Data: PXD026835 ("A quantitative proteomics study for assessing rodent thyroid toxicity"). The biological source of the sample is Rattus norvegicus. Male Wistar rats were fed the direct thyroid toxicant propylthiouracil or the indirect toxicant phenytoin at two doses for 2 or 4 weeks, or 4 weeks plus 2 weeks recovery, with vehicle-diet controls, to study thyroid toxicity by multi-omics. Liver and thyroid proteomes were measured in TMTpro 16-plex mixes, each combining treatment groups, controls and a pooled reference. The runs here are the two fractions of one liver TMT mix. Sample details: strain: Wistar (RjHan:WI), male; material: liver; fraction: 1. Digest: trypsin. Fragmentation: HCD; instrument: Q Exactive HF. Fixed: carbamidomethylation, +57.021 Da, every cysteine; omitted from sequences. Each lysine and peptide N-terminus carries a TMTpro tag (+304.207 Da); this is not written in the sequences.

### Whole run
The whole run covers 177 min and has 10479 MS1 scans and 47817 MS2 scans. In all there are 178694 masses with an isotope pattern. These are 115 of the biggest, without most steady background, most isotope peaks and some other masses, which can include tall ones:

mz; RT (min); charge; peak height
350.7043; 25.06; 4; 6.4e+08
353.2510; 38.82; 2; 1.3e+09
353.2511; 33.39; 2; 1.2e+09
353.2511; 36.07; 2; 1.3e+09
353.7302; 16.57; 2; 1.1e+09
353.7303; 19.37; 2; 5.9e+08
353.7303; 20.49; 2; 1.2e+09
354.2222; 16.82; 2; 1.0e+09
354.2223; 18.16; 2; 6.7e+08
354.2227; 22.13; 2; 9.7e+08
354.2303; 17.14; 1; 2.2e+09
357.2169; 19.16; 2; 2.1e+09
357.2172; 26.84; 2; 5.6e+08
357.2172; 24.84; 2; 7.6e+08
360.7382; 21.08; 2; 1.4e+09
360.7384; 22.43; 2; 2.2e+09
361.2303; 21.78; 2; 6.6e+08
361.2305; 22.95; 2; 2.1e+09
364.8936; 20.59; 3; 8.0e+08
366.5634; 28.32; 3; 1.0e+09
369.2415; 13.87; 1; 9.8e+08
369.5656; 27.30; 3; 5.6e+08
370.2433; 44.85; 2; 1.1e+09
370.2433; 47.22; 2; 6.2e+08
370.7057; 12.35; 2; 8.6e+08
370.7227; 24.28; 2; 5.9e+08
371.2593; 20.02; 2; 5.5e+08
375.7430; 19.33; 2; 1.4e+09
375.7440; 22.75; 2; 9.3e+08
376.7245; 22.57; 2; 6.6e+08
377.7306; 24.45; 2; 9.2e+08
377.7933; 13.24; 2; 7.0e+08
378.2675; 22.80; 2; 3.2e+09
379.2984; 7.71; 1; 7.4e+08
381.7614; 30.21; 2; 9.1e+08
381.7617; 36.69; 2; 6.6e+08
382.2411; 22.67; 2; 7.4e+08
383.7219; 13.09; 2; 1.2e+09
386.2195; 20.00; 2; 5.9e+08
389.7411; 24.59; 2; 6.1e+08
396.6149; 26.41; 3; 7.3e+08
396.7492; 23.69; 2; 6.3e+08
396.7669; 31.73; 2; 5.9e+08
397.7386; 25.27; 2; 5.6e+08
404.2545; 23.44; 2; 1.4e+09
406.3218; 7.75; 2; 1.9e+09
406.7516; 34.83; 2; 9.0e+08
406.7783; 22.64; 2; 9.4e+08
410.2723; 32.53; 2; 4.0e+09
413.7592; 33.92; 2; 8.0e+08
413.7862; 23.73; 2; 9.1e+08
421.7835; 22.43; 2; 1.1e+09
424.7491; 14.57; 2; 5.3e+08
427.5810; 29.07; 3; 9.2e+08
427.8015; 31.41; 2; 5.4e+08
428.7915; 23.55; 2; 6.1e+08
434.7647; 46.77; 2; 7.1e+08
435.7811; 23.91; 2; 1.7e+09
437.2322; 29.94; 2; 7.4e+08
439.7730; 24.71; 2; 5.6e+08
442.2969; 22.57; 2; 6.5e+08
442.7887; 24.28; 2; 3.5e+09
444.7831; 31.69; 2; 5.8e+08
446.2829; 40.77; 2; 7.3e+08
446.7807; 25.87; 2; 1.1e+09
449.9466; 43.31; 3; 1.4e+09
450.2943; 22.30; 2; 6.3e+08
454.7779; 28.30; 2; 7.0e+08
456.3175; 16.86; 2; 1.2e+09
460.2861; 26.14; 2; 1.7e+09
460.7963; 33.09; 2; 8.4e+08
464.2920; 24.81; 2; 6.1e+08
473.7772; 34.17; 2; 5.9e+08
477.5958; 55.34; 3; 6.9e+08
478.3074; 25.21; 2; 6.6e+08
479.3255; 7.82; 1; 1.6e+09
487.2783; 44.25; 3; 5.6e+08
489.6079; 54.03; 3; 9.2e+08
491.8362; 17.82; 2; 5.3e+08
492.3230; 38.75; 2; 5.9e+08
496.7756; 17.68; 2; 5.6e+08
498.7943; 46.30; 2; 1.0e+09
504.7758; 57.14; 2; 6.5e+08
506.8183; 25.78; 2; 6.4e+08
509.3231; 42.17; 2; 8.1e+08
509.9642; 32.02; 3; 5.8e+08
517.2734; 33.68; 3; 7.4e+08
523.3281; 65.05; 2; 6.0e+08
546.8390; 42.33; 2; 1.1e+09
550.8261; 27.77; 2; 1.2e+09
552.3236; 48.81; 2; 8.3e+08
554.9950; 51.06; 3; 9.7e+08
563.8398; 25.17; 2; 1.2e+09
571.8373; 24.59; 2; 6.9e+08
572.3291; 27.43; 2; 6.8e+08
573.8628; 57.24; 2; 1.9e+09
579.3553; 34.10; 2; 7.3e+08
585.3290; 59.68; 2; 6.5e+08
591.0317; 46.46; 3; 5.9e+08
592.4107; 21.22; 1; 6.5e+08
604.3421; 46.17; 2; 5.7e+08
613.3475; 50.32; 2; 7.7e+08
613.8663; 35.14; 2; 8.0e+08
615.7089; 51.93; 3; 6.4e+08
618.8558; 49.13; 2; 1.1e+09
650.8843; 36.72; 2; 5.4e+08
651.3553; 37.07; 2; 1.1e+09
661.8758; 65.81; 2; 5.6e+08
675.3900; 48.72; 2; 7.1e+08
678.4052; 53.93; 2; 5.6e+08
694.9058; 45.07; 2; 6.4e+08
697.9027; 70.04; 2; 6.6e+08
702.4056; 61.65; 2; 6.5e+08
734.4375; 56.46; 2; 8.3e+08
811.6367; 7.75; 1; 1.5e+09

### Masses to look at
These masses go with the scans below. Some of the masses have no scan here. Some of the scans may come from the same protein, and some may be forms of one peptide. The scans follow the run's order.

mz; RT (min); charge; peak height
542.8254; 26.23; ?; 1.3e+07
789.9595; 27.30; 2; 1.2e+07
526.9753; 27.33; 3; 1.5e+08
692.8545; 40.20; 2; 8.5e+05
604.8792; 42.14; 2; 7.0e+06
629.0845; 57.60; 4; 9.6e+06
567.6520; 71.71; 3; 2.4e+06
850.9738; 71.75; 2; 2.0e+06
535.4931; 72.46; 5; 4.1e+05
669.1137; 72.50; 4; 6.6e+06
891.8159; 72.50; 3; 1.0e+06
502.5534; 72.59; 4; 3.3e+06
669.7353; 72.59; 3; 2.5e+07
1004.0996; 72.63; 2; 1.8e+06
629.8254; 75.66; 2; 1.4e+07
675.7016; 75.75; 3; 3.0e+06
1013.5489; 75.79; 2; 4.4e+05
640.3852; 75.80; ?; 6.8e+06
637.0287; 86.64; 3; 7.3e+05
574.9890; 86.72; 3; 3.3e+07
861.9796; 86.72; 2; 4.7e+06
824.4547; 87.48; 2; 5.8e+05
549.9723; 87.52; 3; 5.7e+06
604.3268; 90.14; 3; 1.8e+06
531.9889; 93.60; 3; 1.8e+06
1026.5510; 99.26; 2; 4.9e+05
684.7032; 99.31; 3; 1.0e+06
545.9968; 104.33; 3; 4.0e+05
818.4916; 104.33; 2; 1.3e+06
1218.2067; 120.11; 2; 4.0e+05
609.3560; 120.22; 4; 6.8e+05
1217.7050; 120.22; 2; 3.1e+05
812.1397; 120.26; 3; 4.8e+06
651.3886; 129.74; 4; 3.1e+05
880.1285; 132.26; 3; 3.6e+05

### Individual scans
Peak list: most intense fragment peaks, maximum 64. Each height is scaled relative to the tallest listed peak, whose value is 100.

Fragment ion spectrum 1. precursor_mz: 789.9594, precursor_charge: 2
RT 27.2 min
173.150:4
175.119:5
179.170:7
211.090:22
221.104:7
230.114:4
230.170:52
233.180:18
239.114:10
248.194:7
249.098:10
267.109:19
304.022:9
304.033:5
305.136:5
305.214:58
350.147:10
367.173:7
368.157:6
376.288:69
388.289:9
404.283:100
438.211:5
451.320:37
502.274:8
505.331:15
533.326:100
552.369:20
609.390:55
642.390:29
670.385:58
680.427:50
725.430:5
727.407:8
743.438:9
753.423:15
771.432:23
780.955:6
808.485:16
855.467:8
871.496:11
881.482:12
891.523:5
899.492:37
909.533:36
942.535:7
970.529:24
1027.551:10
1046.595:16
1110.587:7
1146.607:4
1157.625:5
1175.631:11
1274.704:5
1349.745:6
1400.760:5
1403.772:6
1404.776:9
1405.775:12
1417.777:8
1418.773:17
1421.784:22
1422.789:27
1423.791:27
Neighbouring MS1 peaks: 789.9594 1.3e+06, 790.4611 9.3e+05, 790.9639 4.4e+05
Call: VEHTQAGTK
Confidence in the match: confident, 99%
Could also be: nothing close
Fragment matches:
221.10 internal-HT-H2O
230.11 internal-TQ
239.11 internal-HT
249.10 internal-EH-H2O
267.11 internal-EH
305.21 whole tag
350.15 internal-EHT-H2O
367.17 internal-HTQ
368.16 internal-EHT
376.29 a1
404.28 b1
438.21 internal-HTQA
451.32 y1
505.33 a2
533.33 b2
552.37 y2
609.39 y3
642.39 a3
670.39 b3
680.43 y4
743.44 a4
753.42 b4-H2O
771.43 b4
780.96 precursor-H2O 2+
808.49 y5
871.50 a5
881.48 b5-H2O
891.52 y6-H2O
899.49 b5
909.53 y6
942.54 a6
970.53 b6
1027.55 b7
1046.60 y7
1110.59 b8-H2O
1157.63 y8-H2O
1175.63 y8

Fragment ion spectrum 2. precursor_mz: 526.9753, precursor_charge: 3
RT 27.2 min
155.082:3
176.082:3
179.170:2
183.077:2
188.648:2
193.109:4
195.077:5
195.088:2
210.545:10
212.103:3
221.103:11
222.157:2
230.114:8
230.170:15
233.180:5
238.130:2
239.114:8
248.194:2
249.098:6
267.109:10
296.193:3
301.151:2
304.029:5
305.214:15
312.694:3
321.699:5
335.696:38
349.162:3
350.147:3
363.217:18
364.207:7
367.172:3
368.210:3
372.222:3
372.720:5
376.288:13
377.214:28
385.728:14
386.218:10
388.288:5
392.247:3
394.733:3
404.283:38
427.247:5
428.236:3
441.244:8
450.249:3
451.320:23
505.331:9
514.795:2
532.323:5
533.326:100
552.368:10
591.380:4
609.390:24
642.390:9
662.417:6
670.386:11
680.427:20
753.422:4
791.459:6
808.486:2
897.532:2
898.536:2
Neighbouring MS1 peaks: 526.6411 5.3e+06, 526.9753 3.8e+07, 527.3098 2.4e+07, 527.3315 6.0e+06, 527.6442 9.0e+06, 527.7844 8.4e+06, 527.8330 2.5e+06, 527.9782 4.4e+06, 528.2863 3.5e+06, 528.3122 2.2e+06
The same neutral mass as scan 1, at another charge and at about the same time. Recurring here: that scan's b1, b2, b3, y1, y2, y3, y4 and y5.
Call: VEHTQAGTK
Confidence in the match: confident, 99%
Could also be: nothing close
Fragment matches:
212.10 internal-TQ-H2O
221.10 internal-HT-H2O
230.11 internal-TQ
239.11 internal-HT
249.10 internal-EH-H2O
267.11 internal-EH
296.19 y3-H2O 2+
301.15 internal-TQA
305.21 whole tag
335.70 b3 2+
349.16 internal-HTQ-H2O
367.17 internal-HTQ
376.29 a1
377.21 b4-H2O 2+
386.22 b4 2+
404.28 b1
441.24 b5-H2O 2+
450.25 b5 2+
451.32 y1
505.33 a2
514.80 y7-H2O 2+
533.33 b2
552.37 y2
591.38 y3-H2O
609.39 y3
642.39 a3
662.42 y4-H2O
670.39 b3
680.43 y4
753.42 b4-H2O
791.46 y5-NH3
808.49 y5

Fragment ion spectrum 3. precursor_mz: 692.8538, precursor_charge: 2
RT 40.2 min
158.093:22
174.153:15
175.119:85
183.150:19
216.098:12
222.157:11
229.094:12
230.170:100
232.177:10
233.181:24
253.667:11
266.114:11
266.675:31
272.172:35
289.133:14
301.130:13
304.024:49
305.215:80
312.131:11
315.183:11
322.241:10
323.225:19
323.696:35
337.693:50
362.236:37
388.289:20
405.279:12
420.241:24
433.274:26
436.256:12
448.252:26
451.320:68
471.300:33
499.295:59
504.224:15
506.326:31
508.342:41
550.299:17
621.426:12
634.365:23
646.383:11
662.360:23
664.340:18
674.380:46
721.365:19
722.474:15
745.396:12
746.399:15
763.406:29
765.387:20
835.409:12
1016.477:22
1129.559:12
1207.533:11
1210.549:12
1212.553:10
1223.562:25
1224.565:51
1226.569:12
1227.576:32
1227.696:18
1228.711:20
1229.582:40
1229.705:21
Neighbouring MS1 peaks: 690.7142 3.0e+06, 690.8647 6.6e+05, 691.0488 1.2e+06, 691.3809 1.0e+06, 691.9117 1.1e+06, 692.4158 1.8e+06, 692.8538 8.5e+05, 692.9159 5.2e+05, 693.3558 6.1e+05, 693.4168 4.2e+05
Call: MNNTVNTMR
Confidence in the match: likely, 70%
Could also be: another sequence or form (unlikely, 30%)
Fragment matches:
158.09 y1-NH3
175.12 y1
289.13 y2-NH3
305.22 whole tag
436.26 b1
504.22 y4-NH3
550.30 b2
664.34 b3
721.37 y6
765.39 b4
835.41 y7

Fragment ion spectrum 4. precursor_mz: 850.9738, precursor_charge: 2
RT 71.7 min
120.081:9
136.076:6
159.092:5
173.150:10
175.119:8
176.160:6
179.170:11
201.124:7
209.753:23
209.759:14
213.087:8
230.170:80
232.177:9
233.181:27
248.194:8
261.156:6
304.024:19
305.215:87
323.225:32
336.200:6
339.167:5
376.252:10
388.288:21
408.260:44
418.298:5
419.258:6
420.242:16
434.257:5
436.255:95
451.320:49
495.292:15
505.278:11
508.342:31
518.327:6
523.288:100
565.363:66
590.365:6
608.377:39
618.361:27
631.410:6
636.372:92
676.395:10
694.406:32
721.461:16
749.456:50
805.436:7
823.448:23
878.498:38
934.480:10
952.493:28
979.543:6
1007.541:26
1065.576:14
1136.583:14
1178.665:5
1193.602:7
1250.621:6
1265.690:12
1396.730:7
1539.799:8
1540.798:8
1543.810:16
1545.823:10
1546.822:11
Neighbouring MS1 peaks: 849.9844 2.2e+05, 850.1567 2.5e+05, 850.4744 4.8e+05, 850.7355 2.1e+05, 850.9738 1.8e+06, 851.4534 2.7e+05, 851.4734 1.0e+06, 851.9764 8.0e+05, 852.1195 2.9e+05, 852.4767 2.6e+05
Call: MSLIEEEGGK
Confidence in the match: confident, 99%
Could also be: nothing close
Fragment matches:
201.12 internal-SL
305.22 whole tag
408.26 a1
436.26 b1
451.32 y1
495.29 a2
505.28 b2-H2O
508.34 y2
523.29 b2
565.36 y3
608.38 a3
618.36 b3-H2O
636.37 b3
676.40 y4-H2O
694.41 y4
721.46 a4
749.46 b4
805.44 y5-H2O
823.45 y5
878.50 b5
934.48 y6-H2O
952.49 y6
979.54 a6
1007.54 b6
1065.58 y7
1136.58 b7
1178.67 y8
1193.60 b8
1250.62 b9
1265.69 y9

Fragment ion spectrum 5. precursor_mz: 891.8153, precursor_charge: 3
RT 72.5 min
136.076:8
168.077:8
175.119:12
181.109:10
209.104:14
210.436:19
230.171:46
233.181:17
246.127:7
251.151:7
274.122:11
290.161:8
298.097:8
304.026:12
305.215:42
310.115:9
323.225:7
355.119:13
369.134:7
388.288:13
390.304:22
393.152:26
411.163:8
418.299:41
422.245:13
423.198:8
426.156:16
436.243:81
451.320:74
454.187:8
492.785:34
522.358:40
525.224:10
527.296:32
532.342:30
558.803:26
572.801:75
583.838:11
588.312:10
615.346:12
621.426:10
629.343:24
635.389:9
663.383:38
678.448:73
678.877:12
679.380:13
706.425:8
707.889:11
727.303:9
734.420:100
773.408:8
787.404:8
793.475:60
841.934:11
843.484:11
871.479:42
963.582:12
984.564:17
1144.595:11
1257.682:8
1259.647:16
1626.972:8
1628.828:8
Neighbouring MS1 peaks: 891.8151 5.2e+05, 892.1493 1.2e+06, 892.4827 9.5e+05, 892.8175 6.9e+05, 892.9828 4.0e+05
Call: INMAHLCIVGCHAVN(deam)GVAK
Confidence in the match: confident, 99%
Could also be: nothing close
Fragment matches:
181.11 internal-AH-CO
209.10 internal-AH
246.13 internal-LC-CO
251.15 internal-HL
274.12 internal-LC
298.10 internal-CH
305.22 whole tag
355.12 internal-GCH
369.13 internal-CHA
390.30 a1
418.30 b1
423.20 internal-HAVN(deam)
426.16 internal-GCHA
436.24 b5 2+
451.32 y1
454.19 internal-NMAH
492.79 b6 2+
522.36 y2
532.34 b2
572.80 b7 2+
621.43 y3
629.34 b8 2+
635.39 a3
663.38 b3
678.45 y4
678.88 b9 2+
679.38 b9 2+ 13C
706.43 a4
734.42 b4
787.40 b11 2+
793.48 y5
843.48 a5
871.48 b5
963.58 y7
984.56 b6
1144.60 b7
1257.68 b8

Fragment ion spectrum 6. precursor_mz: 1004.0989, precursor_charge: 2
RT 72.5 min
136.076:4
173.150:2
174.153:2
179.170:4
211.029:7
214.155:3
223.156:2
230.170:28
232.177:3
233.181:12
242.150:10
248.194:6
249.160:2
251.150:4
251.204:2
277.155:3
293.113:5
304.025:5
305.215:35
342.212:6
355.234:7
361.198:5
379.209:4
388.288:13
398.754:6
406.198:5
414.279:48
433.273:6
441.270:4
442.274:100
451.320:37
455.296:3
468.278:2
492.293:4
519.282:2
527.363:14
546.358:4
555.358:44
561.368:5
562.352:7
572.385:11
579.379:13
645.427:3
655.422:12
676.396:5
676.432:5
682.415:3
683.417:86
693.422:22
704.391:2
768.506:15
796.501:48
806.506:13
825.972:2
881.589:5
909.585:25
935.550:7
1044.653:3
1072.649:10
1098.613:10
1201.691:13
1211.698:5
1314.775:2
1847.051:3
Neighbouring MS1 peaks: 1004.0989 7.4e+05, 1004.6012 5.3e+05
Call: HLQIIYEINQK
Confidence in the match: confident, 99%
Could also be: nothing close
Fragment matches:
136.08 Y immonium
214.16 internal-LQ-CO
242.15 internal-LQ
249.16 internal-IY-CO
277.16 internal-IY
293.11 internal-YE
305.22 whole tag
355.23 internal-LQI
406.20 internal-IYE
414.28 a1
442.27 b1
451.32 y1
455.30 b5 2+
468.28 y5 2+
519.28 internal-IIYE
527.36 a2
555.36 b2
561.37 y2-H2O
562.35 y2-NH3
579.38 y2
655.42 a3
676.40 y3-NH3
683.42 b3
693.42 y3
768.51 a4
796.50 b4
806.51 y4
881.59 a5
909.59 b5
935.55 y5
1044.65 a6
1072.65 b6
1098.61 y6
1201.69 b7
1211.70 y7
1314.78 b8

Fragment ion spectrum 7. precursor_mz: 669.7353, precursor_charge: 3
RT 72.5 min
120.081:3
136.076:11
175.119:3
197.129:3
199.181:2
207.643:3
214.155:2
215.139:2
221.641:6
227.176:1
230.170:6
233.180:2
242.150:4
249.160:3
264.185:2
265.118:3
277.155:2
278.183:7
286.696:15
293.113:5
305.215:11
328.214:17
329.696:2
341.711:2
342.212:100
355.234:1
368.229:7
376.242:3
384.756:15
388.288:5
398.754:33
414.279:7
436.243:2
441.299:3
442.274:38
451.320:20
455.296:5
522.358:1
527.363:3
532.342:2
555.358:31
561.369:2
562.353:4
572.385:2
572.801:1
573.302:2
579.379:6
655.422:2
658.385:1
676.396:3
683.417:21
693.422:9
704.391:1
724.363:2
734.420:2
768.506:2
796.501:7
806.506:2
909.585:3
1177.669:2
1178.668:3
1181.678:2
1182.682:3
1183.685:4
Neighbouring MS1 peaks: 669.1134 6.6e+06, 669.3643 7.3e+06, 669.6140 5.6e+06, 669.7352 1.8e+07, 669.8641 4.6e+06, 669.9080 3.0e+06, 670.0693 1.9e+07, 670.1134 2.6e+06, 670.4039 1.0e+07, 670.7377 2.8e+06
The same neutral mass as scan 6, at another charge and at about the same time. Shared peaks include that scan's b3, b4, b5, b5 2+, y1, y2, y3 and y4.
Call: HLQIIYEINQK
Confidence in the match: confident, 99%
Could also be: nothing close
Fragment matches:
136.08 Y immonium
199.18 internal-II-CO
214.16 internal-LQ-CO
221.64 b1 2+
227.18 internal-II
242.15 internal-LQ
249.16 internal-IY-CO
265.12 internal-YE-CO
277.16 internal-IY
278.18 b2 2+
293.11 internal-YE
305.22 whole tag
342.21 b3 2+
355.23 internal-LQI
398.75 b4 2+
414.28 a1
442.27 b1
451.32 y1
455.30 b5 2+
527.36 a2
555.36 b2
561.37 y2-H2O
562.35 y2-NH3
579.38 y2
655.42 a3
676.40 y3-NH3
683.42 b3
693.42 y3
768.51 a4
796.50 b4
806.51 y4
909.59 b5
1183.69 b7-H2O

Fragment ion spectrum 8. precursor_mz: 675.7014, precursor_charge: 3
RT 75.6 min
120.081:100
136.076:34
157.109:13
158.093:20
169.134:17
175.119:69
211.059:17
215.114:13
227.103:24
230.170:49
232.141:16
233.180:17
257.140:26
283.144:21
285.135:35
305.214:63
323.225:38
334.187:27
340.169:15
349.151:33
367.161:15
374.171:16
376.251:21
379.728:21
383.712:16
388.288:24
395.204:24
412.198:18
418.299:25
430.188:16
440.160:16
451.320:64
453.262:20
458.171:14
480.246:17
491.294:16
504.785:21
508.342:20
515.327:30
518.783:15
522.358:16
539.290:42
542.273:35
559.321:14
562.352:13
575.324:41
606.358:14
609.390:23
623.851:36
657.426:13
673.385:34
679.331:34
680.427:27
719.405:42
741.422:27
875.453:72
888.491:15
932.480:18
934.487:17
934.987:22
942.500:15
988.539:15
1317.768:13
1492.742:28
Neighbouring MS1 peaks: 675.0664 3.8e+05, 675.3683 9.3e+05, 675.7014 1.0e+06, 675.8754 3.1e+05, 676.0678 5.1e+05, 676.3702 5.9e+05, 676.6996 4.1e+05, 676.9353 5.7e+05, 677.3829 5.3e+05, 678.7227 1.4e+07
Call: ARPEFMLPVHFYGR picked at isotope +1
Confidence in the match: confident, 99%
Could also be: nothing close
Fragment matches:
120.08 F immonium
136.08 Y immonium
157.11 y1-H2O
158.09 y1-NH3
175.12 y1
215.11 y2-NH3
227.10 internal-PE
232.14 y2
257.14 internal-HF-CO
285.14 internal-HF
305.21 whole tag
334.19 internal-PVH
340.17 y5 2+
374.17 internal-PEF
376.25 b1
379.73 b4 2+
395.20 y3
453.26 b5 2+
515.33 b2-NH3
518.78 b6 2+
542.27 y4
575.32 b7 2+
623.85 b8 2+
673.39 b9 2+
679.33 y5
741.42 b4-NH3
875.45 y7
888.49 b5-NH3
988.54 y8
1492.74 y12

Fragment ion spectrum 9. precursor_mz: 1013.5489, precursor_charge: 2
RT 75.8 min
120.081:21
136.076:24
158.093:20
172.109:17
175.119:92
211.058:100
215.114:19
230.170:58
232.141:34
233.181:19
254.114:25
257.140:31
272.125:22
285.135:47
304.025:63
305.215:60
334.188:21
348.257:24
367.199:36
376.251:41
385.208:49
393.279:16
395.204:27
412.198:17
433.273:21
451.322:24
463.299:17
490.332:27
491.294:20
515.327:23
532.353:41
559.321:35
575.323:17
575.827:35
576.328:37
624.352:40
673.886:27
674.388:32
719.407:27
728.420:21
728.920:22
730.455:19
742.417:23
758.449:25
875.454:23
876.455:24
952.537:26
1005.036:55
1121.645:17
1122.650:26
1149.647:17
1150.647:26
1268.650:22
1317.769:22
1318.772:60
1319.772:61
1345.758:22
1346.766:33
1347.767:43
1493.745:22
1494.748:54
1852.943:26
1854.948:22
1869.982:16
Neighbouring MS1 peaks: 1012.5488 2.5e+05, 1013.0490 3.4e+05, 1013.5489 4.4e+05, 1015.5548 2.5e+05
Call: ARPEFMLPVHFYGR picked at isotope +2
Confidence in the match: confident, 99%
Could also be: nothing close
Fragment matches:
120.08 F immonium
136.08 Y immonium
158.09 y1-NH3
175.12 y1
215.11 y2-NH3
232.14 y2
305.22 whole tag
334.19 internal-PVH
348.26 a1
376.25 b1
395.20 y3
515.33 b2-NH3
532.35 b2
575.32 b7 2+
575.83 b7 2+ 13C
576.33 b7 2+ 13C2
730.46 a4
758.45 b4
875.45 y7
876.46 y7 13C
1121.65 a7
1122.65 a7 13C
1149.65 b7
1150.65 b7 13C
1317.77 a9
1318.77 a9 13C
1319.77 a9 13C2
1345.76 b9
1346.77 b9 13C
1347.77 b9 13C2

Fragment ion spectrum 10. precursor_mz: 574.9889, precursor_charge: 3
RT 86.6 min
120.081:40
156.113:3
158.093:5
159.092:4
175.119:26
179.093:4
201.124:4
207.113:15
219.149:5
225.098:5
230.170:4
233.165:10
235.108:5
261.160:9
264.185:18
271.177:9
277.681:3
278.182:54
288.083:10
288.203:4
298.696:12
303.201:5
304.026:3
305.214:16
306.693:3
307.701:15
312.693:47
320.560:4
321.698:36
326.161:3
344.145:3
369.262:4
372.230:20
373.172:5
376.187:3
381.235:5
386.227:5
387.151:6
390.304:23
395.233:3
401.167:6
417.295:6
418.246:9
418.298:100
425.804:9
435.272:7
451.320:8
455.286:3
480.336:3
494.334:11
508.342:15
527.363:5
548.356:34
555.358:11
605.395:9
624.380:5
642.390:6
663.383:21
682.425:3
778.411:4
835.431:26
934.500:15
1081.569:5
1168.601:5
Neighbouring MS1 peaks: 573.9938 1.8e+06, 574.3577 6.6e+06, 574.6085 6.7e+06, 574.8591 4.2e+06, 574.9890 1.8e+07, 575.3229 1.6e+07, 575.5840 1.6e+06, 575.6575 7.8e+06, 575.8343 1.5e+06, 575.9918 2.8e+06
Call: LHSFVGDDIFLR
Confidence in the match: confident, 99%
Could also be: nothing close
Fragment matches:
120.08 F immonium
158.09 y1-NH3
175.12 y1
207.11 internal-SF-CO
225.10 internal-HS
233.17 internal-IF-CO
235.11 internal-SF
261.16 internal-IF
271.18 y2-NH3
278.18 b2 2+
288.08 internal-GDD
288.20 y2
305.21 whole tag
312.69 b3-H2O 2+
321.70 b3 2+
344.15 internal-DDI
376.19 internal-DIF
386.23 b4-H2O 2+
387.15 internal-VGDD
390.30 a1
395.23 b4 2+
401.17 internal-GDDI
418.25 y3-NH3
418.30 b1
435.27 y3
527.36 a2
548.36 y4
555.36 b2
624.38 b3-H2O
642.39 b3
663.38 y5
778.41 y6
835.43 y7
934.50 y8
1081.57 y9
1168.60 y10

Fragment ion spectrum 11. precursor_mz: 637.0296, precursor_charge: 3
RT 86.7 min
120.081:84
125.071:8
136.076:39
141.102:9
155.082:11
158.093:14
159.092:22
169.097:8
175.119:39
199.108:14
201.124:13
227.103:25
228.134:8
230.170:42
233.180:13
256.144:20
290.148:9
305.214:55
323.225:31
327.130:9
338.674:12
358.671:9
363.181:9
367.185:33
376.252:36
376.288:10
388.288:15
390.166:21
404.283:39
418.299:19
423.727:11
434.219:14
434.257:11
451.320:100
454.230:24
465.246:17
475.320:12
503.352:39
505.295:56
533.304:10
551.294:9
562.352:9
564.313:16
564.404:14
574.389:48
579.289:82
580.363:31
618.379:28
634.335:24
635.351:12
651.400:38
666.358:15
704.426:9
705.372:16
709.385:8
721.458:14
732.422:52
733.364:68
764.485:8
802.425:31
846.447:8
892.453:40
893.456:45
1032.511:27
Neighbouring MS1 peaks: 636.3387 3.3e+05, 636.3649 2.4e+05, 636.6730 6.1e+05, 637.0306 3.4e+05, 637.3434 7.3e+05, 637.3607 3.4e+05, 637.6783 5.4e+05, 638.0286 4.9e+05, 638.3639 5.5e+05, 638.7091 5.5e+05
Call: CNPGLADLIAEK
Confidence in the match: confident, 99%
Could also be: nothing close
Fragment matches:
305.21 whole tag
451.32 y1
454.23 internal-PGLAD
465.25 b1
551.29 a2
562.35 y2-H2O
579.29 b2
580.36 y2
651.40 y3
705.37 a4
733.36 b4
764.49 y4
846.45 b5
1032.51 b7

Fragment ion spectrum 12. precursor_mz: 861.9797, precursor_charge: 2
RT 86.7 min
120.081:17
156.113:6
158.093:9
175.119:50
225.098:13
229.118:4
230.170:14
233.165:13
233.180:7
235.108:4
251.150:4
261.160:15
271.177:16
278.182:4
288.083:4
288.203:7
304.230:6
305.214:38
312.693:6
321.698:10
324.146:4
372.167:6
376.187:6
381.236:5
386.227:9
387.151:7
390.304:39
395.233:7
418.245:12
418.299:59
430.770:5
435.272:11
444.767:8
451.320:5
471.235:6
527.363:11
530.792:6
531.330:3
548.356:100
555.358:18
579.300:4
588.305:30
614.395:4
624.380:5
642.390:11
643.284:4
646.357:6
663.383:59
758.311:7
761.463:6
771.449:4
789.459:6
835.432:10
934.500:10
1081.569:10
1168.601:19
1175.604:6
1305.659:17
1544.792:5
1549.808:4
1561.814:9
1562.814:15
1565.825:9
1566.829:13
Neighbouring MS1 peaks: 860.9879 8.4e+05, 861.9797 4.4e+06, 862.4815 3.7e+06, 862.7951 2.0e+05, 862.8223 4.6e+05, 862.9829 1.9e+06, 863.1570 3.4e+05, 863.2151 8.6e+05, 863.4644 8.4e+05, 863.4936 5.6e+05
Same neutral mass as scan 10, in a different charge state and at about the same time. Recurring here: scan 10's y2, y3, y4, y5, y7, y8, y9 and y10.
Call: LHSFVGDDIFLR
Confidence in the match: confident, 99%
Could also be: nothing close
Fragment matches:
120.08 F immonium
158.09 y1-NH3
175.12 y1
225.10 internal-HS
229.12 internal-DI
233.17 internal-IF-CO
235.11 internal-SF
261.16 internal-IF
271.18 y2-NH3
288.08 internal-GDD
288.20 y2
305.21 whole tag
372.17 internal-HSF
376.19 internal-DIF
387.15 internal-VGDD
390.30 a1
418.25 y3-NH3
418.30 b1
435.27 y3
471.24 internal-HSFV
527.36 a2
530.79 b7 2+
531.33 y4-NH3
548.36 y4
555.36 b2
579.30 b8-H2O 2+
588.31 b8 2+
614.40 a3
624.38 b3-H2O
642.39 b3
646.36 y5-NH3
663.38 y5
761.46 a4
771.45 b4-H2O
789.46 b4
835.43 y7
934.50 y8
1081.57 y9
1168.60 y10
1175.60 b8
1305.66 y11

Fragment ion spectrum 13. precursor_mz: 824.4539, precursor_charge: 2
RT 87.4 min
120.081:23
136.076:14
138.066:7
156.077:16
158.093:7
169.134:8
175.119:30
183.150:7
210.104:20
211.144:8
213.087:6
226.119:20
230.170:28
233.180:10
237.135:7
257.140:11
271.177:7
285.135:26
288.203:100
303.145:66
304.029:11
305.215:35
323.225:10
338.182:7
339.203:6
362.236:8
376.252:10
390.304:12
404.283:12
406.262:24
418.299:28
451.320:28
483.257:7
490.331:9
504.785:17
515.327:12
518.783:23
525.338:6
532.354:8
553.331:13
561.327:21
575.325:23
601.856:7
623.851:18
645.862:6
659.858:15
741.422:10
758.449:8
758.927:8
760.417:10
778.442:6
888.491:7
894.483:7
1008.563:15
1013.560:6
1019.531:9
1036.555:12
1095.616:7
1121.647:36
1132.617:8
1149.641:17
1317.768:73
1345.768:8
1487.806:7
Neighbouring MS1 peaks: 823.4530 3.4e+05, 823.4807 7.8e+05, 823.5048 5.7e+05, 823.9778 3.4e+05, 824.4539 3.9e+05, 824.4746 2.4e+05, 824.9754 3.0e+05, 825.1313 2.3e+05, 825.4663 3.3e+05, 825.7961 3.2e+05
Call: ARPEFMLPVHF
Confidence in the match: confident, 99%
Could also be: nothing close
Fragment matches:
120.08 F immonium
285.14 y2-H2O
303.15 y2
305.22 whole tag
376.25 b1
515.33 b2-NH3
518.78 b6 2+
532.35 b2
575.33 b7 2+
623.85 b8 2+
741.42 b4-NH3
758.45 b4
888.49 b5-NH3
1008.56 a6
1019.53 b6-NH3
1036.56 b6
1121.65 a7
1132.62 b7-NH3
1149.64 b7
1317.77 a9
1345.77 b9

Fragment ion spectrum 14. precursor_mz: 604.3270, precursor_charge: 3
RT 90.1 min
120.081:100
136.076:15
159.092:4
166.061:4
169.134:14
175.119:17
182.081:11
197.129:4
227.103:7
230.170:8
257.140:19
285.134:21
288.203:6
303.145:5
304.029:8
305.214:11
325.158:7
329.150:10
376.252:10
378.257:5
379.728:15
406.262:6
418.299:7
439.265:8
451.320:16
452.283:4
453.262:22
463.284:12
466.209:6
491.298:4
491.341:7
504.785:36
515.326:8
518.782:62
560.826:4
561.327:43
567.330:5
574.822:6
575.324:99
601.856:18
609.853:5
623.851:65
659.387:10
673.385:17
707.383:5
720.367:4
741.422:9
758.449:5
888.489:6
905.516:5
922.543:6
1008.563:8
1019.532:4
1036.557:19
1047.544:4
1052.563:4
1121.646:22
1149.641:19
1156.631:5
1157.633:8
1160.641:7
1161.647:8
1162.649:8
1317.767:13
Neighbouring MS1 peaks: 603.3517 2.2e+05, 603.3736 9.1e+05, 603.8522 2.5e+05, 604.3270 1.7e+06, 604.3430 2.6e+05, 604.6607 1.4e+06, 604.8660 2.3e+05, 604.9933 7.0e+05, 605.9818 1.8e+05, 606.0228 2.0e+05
Compared with scan 13, the neutral mass is about 163.07 Da heavier. The peaks in common include that scan's b1, b4, b6, b6 2+, b7, b7 2+ and b8 2+. Shifted by that mass: that scan's y2 to 466.21 (y3 here).
Call: ARPEFMLPVHFY
Confidence in the match: confident, 99%
Could also be: nothing close
Fragment matches:
120.08 F immonium
136.08 Y immonium
169.13 internal-PV-CO
182.08 y1
197.13 internal-PV
227.10 internal-PE
257.14 internal-HF-CO
285.13 internal-HF
305.21 whole tag
329.15 y2
376.25 b1
379.73 b4 2+
453.26 b5 2+
466.21 y3
515.33 b2-NH3
518.78 b6 2+
575.32 b7 2+
623.85 b8 2+
673.39 b9 2+
741.42 b4-NH3
758.45 b4
888.49 b5-NH3
905.52 b5
1008.56 a6
1019.53 b6-NH3
1036.56 b6
1121.65 a7
1149.64 b7

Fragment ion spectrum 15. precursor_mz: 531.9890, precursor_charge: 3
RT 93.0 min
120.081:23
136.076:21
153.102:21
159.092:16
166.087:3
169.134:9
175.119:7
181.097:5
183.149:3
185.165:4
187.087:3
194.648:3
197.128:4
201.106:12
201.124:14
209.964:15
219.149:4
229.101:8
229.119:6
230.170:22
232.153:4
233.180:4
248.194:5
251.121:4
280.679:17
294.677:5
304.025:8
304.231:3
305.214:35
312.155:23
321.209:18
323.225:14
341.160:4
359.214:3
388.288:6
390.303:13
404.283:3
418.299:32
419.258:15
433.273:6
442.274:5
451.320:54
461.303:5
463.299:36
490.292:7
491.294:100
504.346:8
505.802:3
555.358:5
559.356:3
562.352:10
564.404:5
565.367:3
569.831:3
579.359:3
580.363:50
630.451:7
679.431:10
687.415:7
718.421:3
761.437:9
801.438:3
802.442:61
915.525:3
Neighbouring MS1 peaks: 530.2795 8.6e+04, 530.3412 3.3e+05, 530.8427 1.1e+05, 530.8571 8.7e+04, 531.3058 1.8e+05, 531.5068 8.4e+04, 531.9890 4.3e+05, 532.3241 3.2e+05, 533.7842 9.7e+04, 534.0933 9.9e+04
Call: WPVDLVEK
Confidence in the match: confident, 99%
Could also be: nothing close
Fragment matches:
159.09 W immonium
169.13 internal-PV-CO
197.13 internal-PV
201.12 internal-DL-CO
229.12 internal-DL
305.21 whole tag
312.16 internal-PVD
451.32 y1
463.30 a1
491.29 b1
562.35 y2-H2O
580.36 y2
679.43 y3
687.42 b3
802.44 b4
915.53 b5

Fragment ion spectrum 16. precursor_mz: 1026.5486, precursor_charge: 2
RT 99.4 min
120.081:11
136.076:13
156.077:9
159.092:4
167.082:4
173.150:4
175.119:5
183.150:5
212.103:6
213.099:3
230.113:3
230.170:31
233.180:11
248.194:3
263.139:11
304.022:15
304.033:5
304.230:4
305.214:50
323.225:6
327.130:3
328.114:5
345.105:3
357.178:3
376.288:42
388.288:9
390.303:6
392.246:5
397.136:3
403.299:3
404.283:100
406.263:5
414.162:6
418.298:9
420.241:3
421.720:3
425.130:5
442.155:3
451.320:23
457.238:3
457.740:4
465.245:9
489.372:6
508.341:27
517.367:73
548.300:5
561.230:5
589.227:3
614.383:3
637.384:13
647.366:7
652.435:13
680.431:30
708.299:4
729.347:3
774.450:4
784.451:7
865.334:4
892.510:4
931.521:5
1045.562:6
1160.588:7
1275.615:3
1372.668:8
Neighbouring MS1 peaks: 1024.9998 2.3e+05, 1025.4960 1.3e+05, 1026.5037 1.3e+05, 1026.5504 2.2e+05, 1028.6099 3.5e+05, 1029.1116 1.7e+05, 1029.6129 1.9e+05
Call: VLYPN(deam)DNFFEGK
Confidence in the match: confident, 99%
Could also be: nothing close
Fragment matches:
120.08 F immonium
136.08 Y immonium
305.21 whole tag
328.11 internal-PN(deam)D
345.11 internal-N(deam)DN
376.29 a1
404.28 b1
442.16 internal-PN(deam)DN
451.32 y1
489.37 a2
508.34 y2
517.37 b2
589.23 internal-PN(deam)DNF
637.38 y3
652.44 a3
680.43 b3
784.45 y4
892.51 b5
931.52 y5
1045.56 y6
1160.59 y7
1275.62 y8
1372.67 y9

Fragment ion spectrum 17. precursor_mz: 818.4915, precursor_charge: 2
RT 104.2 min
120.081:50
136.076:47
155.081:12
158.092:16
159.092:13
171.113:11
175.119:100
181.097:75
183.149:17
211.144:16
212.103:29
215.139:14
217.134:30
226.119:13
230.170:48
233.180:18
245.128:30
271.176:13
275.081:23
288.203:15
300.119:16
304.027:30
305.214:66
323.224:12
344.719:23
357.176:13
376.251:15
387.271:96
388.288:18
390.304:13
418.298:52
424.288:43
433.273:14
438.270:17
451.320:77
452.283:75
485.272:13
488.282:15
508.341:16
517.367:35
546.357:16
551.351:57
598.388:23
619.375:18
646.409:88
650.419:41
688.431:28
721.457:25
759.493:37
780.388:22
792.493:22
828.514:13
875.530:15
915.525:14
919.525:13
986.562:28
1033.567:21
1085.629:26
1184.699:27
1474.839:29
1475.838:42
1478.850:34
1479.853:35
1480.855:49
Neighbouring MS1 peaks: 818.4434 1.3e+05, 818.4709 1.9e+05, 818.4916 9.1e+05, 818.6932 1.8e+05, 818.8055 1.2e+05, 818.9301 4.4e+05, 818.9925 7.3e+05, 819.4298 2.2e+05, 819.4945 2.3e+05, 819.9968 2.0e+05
Call: FVVAATLQDVIR
Confidence in the match: confident, 99%
Could also be: nothing close
Fragment matches:
120.08 F immonium
158.09 y1-NH3
175.12 y1
271.18 y2-NH3
288.20 y2
305.21 whole tag
357.18 internal-LQD
387.27 y3
424.29 a1
452.28 b1
485.27 y4-NH3
551.35 b2
650.42 b3
721.46 b4
792.49 b5
875.53 b6-H2O
915.53 y8
986.56 y9
1085.63 y10
1184.70 y11

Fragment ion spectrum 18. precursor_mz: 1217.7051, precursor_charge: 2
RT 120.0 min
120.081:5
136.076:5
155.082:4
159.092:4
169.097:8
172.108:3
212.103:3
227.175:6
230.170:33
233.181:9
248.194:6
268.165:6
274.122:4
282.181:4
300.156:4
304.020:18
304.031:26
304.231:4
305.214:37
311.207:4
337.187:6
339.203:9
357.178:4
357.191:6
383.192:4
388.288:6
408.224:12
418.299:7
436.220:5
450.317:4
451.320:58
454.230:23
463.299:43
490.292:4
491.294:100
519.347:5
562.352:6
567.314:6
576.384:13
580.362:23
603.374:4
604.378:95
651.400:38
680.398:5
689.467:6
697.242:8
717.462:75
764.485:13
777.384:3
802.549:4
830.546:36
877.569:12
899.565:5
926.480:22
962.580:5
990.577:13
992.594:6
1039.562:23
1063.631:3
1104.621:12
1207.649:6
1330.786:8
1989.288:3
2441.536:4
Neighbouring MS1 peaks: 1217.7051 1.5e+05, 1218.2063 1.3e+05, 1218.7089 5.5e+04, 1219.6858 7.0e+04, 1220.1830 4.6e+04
Against scan 11, this peptide measures about 525.33 Da heavier. Recurring here: that scan's y1, y2, y3 and y4. Shifted by that mass: that scan's b1 to 990.58 (b5 here), b2 to 1104.62 (b6 here).
Call: WLLLCNPGLADLIAEK
Confidence in the match: confident, 99%
Could also be: nothing close
Fragment matches:
155.08 internal-PG
159.09 W immonium
212.10 internal-NP
227.18 internal-LL
268.17 internal-PGL
274.12 internal-LC
300.16 internal-LAD
305.21 whole tag
339.20 internal-PGLA
357.18 internal-GLAD
451.32 y1
454.23 internal-PGLAD
463.30 a1
491.29 b1
562.35 y2-H2O
567.31 internal-PGLADL
576.38 a2
580.36 y2
604.38 b2
651.40 y3
689.47 a3
717.46 b3
764.49 y4
802.55 a4
830.55 b4
877.57 y5
962.58 a5
990.58 b5
992.59 y6
1063.63 y7
1104.62 b6
1330.79 y10

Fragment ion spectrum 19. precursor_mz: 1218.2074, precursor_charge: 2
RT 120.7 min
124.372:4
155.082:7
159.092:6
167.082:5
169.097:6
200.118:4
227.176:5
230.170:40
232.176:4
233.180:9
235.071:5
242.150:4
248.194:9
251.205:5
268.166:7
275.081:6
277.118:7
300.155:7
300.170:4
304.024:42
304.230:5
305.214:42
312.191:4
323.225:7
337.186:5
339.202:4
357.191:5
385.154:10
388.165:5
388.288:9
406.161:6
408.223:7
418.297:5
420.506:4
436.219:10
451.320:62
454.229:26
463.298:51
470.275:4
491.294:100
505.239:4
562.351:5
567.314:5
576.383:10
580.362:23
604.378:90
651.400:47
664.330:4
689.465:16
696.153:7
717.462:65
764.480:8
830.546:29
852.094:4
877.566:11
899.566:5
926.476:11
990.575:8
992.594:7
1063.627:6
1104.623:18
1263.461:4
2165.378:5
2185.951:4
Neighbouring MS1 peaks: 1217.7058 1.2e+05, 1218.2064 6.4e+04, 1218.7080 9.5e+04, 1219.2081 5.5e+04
Call: WLLLCNPGLADLIAEK picked at isotope +1
Confidence in the match: confident, 99%
Could also be: nothing close
Fragment matches:
155.08 internal-PG
159.09 W immonium
227.18 internal-LL
242.15 internal-GLA
268.17 internal-PGL
275.08 internal-CN
300.16 internal-LAD
305.21 whole tag
339.20 internal-PGLA
388.17 internal-LCN
451.32 y1
454.23 internal-PGLAD
463.30 a1
491.29 b1
562.35 y2-H2O
567.31 internal-PGLADL
576.38 a2
580.36 y2
604.38 b2
651.40 y3
689.47 a3
717.46 b3
764.48 y4
830.55 b4
877.57 y5
990.58 b5
992.59 y6
1063.63 y7
1104.62 b6

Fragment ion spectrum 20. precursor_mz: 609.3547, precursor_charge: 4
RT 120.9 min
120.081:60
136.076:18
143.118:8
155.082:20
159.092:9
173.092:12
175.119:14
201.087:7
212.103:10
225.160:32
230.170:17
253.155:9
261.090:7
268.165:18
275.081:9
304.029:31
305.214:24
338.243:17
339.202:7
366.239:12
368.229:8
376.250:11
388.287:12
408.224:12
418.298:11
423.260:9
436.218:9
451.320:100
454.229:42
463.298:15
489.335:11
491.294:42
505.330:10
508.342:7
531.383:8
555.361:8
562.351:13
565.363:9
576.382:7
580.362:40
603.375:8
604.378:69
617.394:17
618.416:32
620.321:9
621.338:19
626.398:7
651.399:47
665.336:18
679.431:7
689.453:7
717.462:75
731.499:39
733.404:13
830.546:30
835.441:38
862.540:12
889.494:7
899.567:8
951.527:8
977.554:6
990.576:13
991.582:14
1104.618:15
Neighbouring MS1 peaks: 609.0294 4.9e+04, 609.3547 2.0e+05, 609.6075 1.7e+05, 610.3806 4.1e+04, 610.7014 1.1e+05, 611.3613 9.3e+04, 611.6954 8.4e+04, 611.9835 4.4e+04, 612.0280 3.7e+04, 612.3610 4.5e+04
The same neutral mass as scan 18, in a different charge state. The peaks in common include scan 18's b2, b3, b4, b5, b6, y1, y2 and y3.
Call: WLLLCNPGLADLIAEK
Confidence in the match: confident, 99%
Could also be: nothing close
Fragment matches:
159.09 W immonium
268.17 internal-PGL
305.21 whole tag
339.20 internal-PGLA
451.32 y1
454.23 internal-PGLAD
463.30 a1
491.29 b1
562.35 y2-H2O
576.38 a2
580.36 y2
604.38 b2
651.40 y3
717.46 b3
830.55 b4
990.58 b5
991.58 b5 13C
1104.62 b6

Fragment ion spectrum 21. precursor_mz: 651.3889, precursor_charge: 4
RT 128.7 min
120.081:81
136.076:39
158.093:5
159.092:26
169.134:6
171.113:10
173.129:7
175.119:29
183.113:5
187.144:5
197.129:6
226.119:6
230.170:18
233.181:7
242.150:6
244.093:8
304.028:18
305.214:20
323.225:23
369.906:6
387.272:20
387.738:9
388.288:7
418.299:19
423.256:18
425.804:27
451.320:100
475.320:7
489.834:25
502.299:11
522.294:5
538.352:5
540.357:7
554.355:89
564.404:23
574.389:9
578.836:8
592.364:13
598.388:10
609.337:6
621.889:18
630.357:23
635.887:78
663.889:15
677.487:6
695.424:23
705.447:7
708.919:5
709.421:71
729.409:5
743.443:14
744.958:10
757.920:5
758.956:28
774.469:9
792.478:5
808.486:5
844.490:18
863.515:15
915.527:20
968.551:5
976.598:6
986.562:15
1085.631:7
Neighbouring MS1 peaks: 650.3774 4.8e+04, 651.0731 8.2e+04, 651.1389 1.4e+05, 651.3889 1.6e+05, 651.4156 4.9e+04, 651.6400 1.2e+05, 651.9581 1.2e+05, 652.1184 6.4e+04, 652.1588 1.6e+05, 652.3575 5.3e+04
Call: LKQEYFVVAATLQDVIR picked at isotope +1
Confidence in the match: confident, 99%
Could also be: nothing close
Fragment matches:
120.08 F immonium
136.08 Y immonium
158.09 y1-NH3
171.11 internal-VA
175.12 y1
242.15 internal-LQ
244.09 internal-QD
305.21 whole tag
387.27 y3
418.30 b1
425.80 b2 2+
489.83 b3 2+
502.30 y4
554.36 b4 2+
630.36 y5
635.89 b5 2+
709.42 b6 2+
743.44 y6
758.96 b7 2+
808.49 b8 2+
844.49 y7
915.53 y8
968.55 y9-H2O
986.56 y9
1085.63 y10

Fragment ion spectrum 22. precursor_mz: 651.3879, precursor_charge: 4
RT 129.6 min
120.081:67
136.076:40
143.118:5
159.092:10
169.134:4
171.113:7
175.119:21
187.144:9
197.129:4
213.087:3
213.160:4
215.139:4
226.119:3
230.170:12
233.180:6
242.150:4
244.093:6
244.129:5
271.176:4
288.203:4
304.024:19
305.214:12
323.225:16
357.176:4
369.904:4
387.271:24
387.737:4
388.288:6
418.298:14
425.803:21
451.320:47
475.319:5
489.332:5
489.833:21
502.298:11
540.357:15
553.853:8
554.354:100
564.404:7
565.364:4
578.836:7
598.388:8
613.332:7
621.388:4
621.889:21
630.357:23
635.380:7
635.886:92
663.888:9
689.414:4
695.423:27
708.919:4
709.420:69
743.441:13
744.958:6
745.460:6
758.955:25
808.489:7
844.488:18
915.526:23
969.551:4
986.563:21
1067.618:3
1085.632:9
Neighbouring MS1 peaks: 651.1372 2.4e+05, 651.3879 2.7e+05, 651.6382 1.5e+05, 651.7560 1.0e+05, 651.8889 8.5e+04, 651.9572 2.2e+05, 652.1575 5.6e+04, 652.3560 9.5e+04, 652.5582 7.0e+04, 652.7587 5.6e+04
Call: LKQEYFVVAATLQDVIR picked at isotope +1
Confidence in the match: confident, 99%
Could also be: nothing close
Fragment matches:
120.08 F immonium
136.08 Y immonium
143.12 internal-VA-CO
171.11 internal-VA
175.12 y1
187.14 internal-TL-CO
197.13 internal-TL-H2O
213.16 internal-VI
215.14 internal-TL
226.12 internal-AAT-H2O
242.15 internal-LQ
244.09 internal-QD
244.13 internal-AAT
271.18 y2-NH3
288.20 y2
305.21 whole tag
357.18 internal-LQD
387.27 y3
418.30 b1
425.80 b2 2+
489.83 b3 2+
502.30 y4
554.35 b4 2+
613.33 y5-NH3
630.36 y5
635.89 b5 2+
709.42 b6 2+
743.44 y6
758.96 b7 2+
808.49 b8 2+
844.49 y7
915.53 y8
986.56 y9
1067.62 y10-H2O
1085.63 y10

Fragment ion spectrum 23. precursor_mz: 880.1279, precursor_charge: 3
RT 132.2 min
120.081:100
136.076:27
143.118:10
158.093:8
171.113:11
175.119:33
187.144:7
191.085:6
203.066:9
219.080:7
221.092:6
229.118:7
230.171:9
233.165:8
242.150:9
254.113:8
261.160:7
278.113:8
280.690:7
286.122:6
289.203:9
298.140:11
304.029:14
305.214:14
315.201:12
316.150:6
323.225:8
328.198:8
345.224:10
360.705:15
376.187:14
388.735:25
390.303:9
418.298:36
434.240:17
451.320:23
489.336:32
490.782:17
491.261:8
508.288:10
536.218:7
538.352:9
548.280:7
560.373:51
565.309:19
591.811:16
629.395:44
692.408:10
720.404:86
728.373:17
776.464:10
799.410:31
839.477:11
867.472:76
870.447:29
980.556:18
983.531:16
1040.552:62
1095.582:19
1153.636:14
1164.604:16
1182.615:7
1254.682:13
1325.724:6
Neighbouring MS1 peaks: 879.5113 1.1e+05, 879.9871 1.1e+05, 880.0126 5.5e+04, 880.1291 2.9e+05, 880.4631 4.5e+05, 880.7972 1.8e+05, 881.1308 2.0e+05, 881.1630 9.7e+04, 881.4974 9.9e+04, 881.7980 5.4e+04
Call: LAACFLDSMATLGLAAYGYGIR
Confidence in the match: confident, 99%
Could also be: nothing close
Fragment matches:
120.08 F immonium
136.08 Y immonium
143.12 internal-LG-CO
158.09 y1-NH3
171.11 internal-LG
175.12 y1
191.09 internal-SM-CO
203.07 internal-DS
219.08 internal-SM
221.09 internal-YG
229.12 internal-LD
233.17 internal-FL-CO
242.15 internal-GLA
261.16 internal-FL
278.11 internal-GYG
298.14 internal-LDS-H2O
305.21 whole tag
316.15 internal-LDS
328.20 y3-NH3
345.22 y3
376.19 internal-FLD
390.30 a1
418.30 b1
489.34 b2
491.26 y4-NH3
508.29 y4
536.22 internal-CFLD
548.28 y5-NH3
560.37 b3
565.31 y5
692.41 a4
720.40 b4
728.37 y6
799.41 y7
839.48 a5
867.47 b5
870.45 y8
980.56 b6
983.53 y9
1040.55 y10
1095.58 b7
1153.64 y11
1164.60 b8-H2O
1182.62 b8
1254.68 y12
1325.72 y13

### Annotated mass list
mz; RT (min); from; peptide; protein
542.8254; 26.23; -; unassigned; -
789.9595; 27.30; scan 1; VEHTQAGTK; Pygl
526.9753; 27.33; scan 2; VEHTQAGTK; Pygl
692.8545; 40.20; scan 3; MNNTVNTMR (uncertain); Pygl, if the peptide is right
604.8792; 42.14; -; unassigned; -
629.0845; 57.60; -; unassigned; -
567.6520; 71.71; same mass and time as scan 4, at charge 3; MSLIEEEGGK; Pygl
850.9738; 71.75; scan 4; MSLIEEEGGK; Pygl
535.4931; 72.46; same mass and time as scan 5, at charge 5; INMAHLCIVGCHAVN(deam)GVAK; Pygl
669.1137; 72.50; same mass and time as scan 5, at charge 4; INMAHLCIVGCHAVN(deam)GVAK; Pygl
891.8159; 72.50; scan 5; INMAHLCIVGCHAVN(deam)GVAK; Pygl
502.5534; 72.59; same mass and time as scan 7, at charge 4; HLQIIYEINQK; Pygl
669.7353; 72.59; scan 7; HLQIIYEINQK; Pygl
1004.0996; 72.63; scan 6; HLQIIYEINQK; Pygl
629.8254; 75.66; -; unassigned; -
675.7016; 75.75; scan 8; ARPEFMLPVHFYGR picked at isotope +1; Pygl
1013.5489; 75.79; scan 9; ARPEFMLPVHFYGR picked at isotope +2; Pygl
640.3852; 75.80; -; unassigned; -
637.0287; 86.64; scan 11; CNPGLADLIAEK; Pygl
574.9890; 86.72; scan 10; LHSFVGDDIFLR; Pygl
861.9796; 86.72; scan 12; LHSFVGDDIFLR; Pygl
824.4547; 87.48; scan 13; ARPEFMLPVHF; Pygl
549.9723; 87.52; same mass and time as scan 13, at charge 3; ARPEFMLPVHF; Pygl
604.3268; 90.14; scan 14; ARPEFMLPVHFY; Pygl
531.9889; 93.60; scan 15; WPVDLVEK; Pygl
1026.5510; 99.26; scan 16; VLYPN(deam)DNFFEGK; Pygl (or a close relative)
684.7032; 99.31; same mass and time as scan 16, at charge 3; VLYPN(deam)DNFFEGK; Pygl (or a close relative)
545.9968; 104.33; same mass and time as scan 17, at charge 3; FVVAATLQDVIR; Pygl
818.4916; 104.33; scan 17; FVVAATLQDVIR; Pygl
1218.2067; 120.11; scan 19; WLLLCNPGLADLIAEK picked at isotope +1; Pygl
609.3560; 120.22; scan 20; WLLLCNPGLADLIAEK; Pygl
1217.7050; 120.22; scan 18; WLLLCNPGLADLIAEK; Pygl
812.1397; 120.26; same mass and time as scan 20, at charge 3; WLLLCNPGLADLIAEK; Pygl
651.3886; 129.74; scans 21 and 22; LKQEYFVVAATLQDVIR picked at isotope +1; Pygl
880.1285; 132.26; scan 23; LAACFLDSMATLGLAAYGYGIR; Pygl (or a close relative)

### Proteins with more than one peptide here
- Scans 1, 2, 4, 5, 6, 7, 8, 9, 10, 11, 12, 13, 14, 15, 16, 17, 18, 19, 20, 21, 22 and 23: 15 peptides of Glycogen phosphorylase, liver form (Pygl, P09811). These scans cover residues 140-161, 193-215, 279-290, 294-310, 388-395, 400-410, 429-438, 440-458, 492-507 and 522-533 of its 850 residues. 2 of the peptides could also come from a close relative. Scan 3 may belong here too.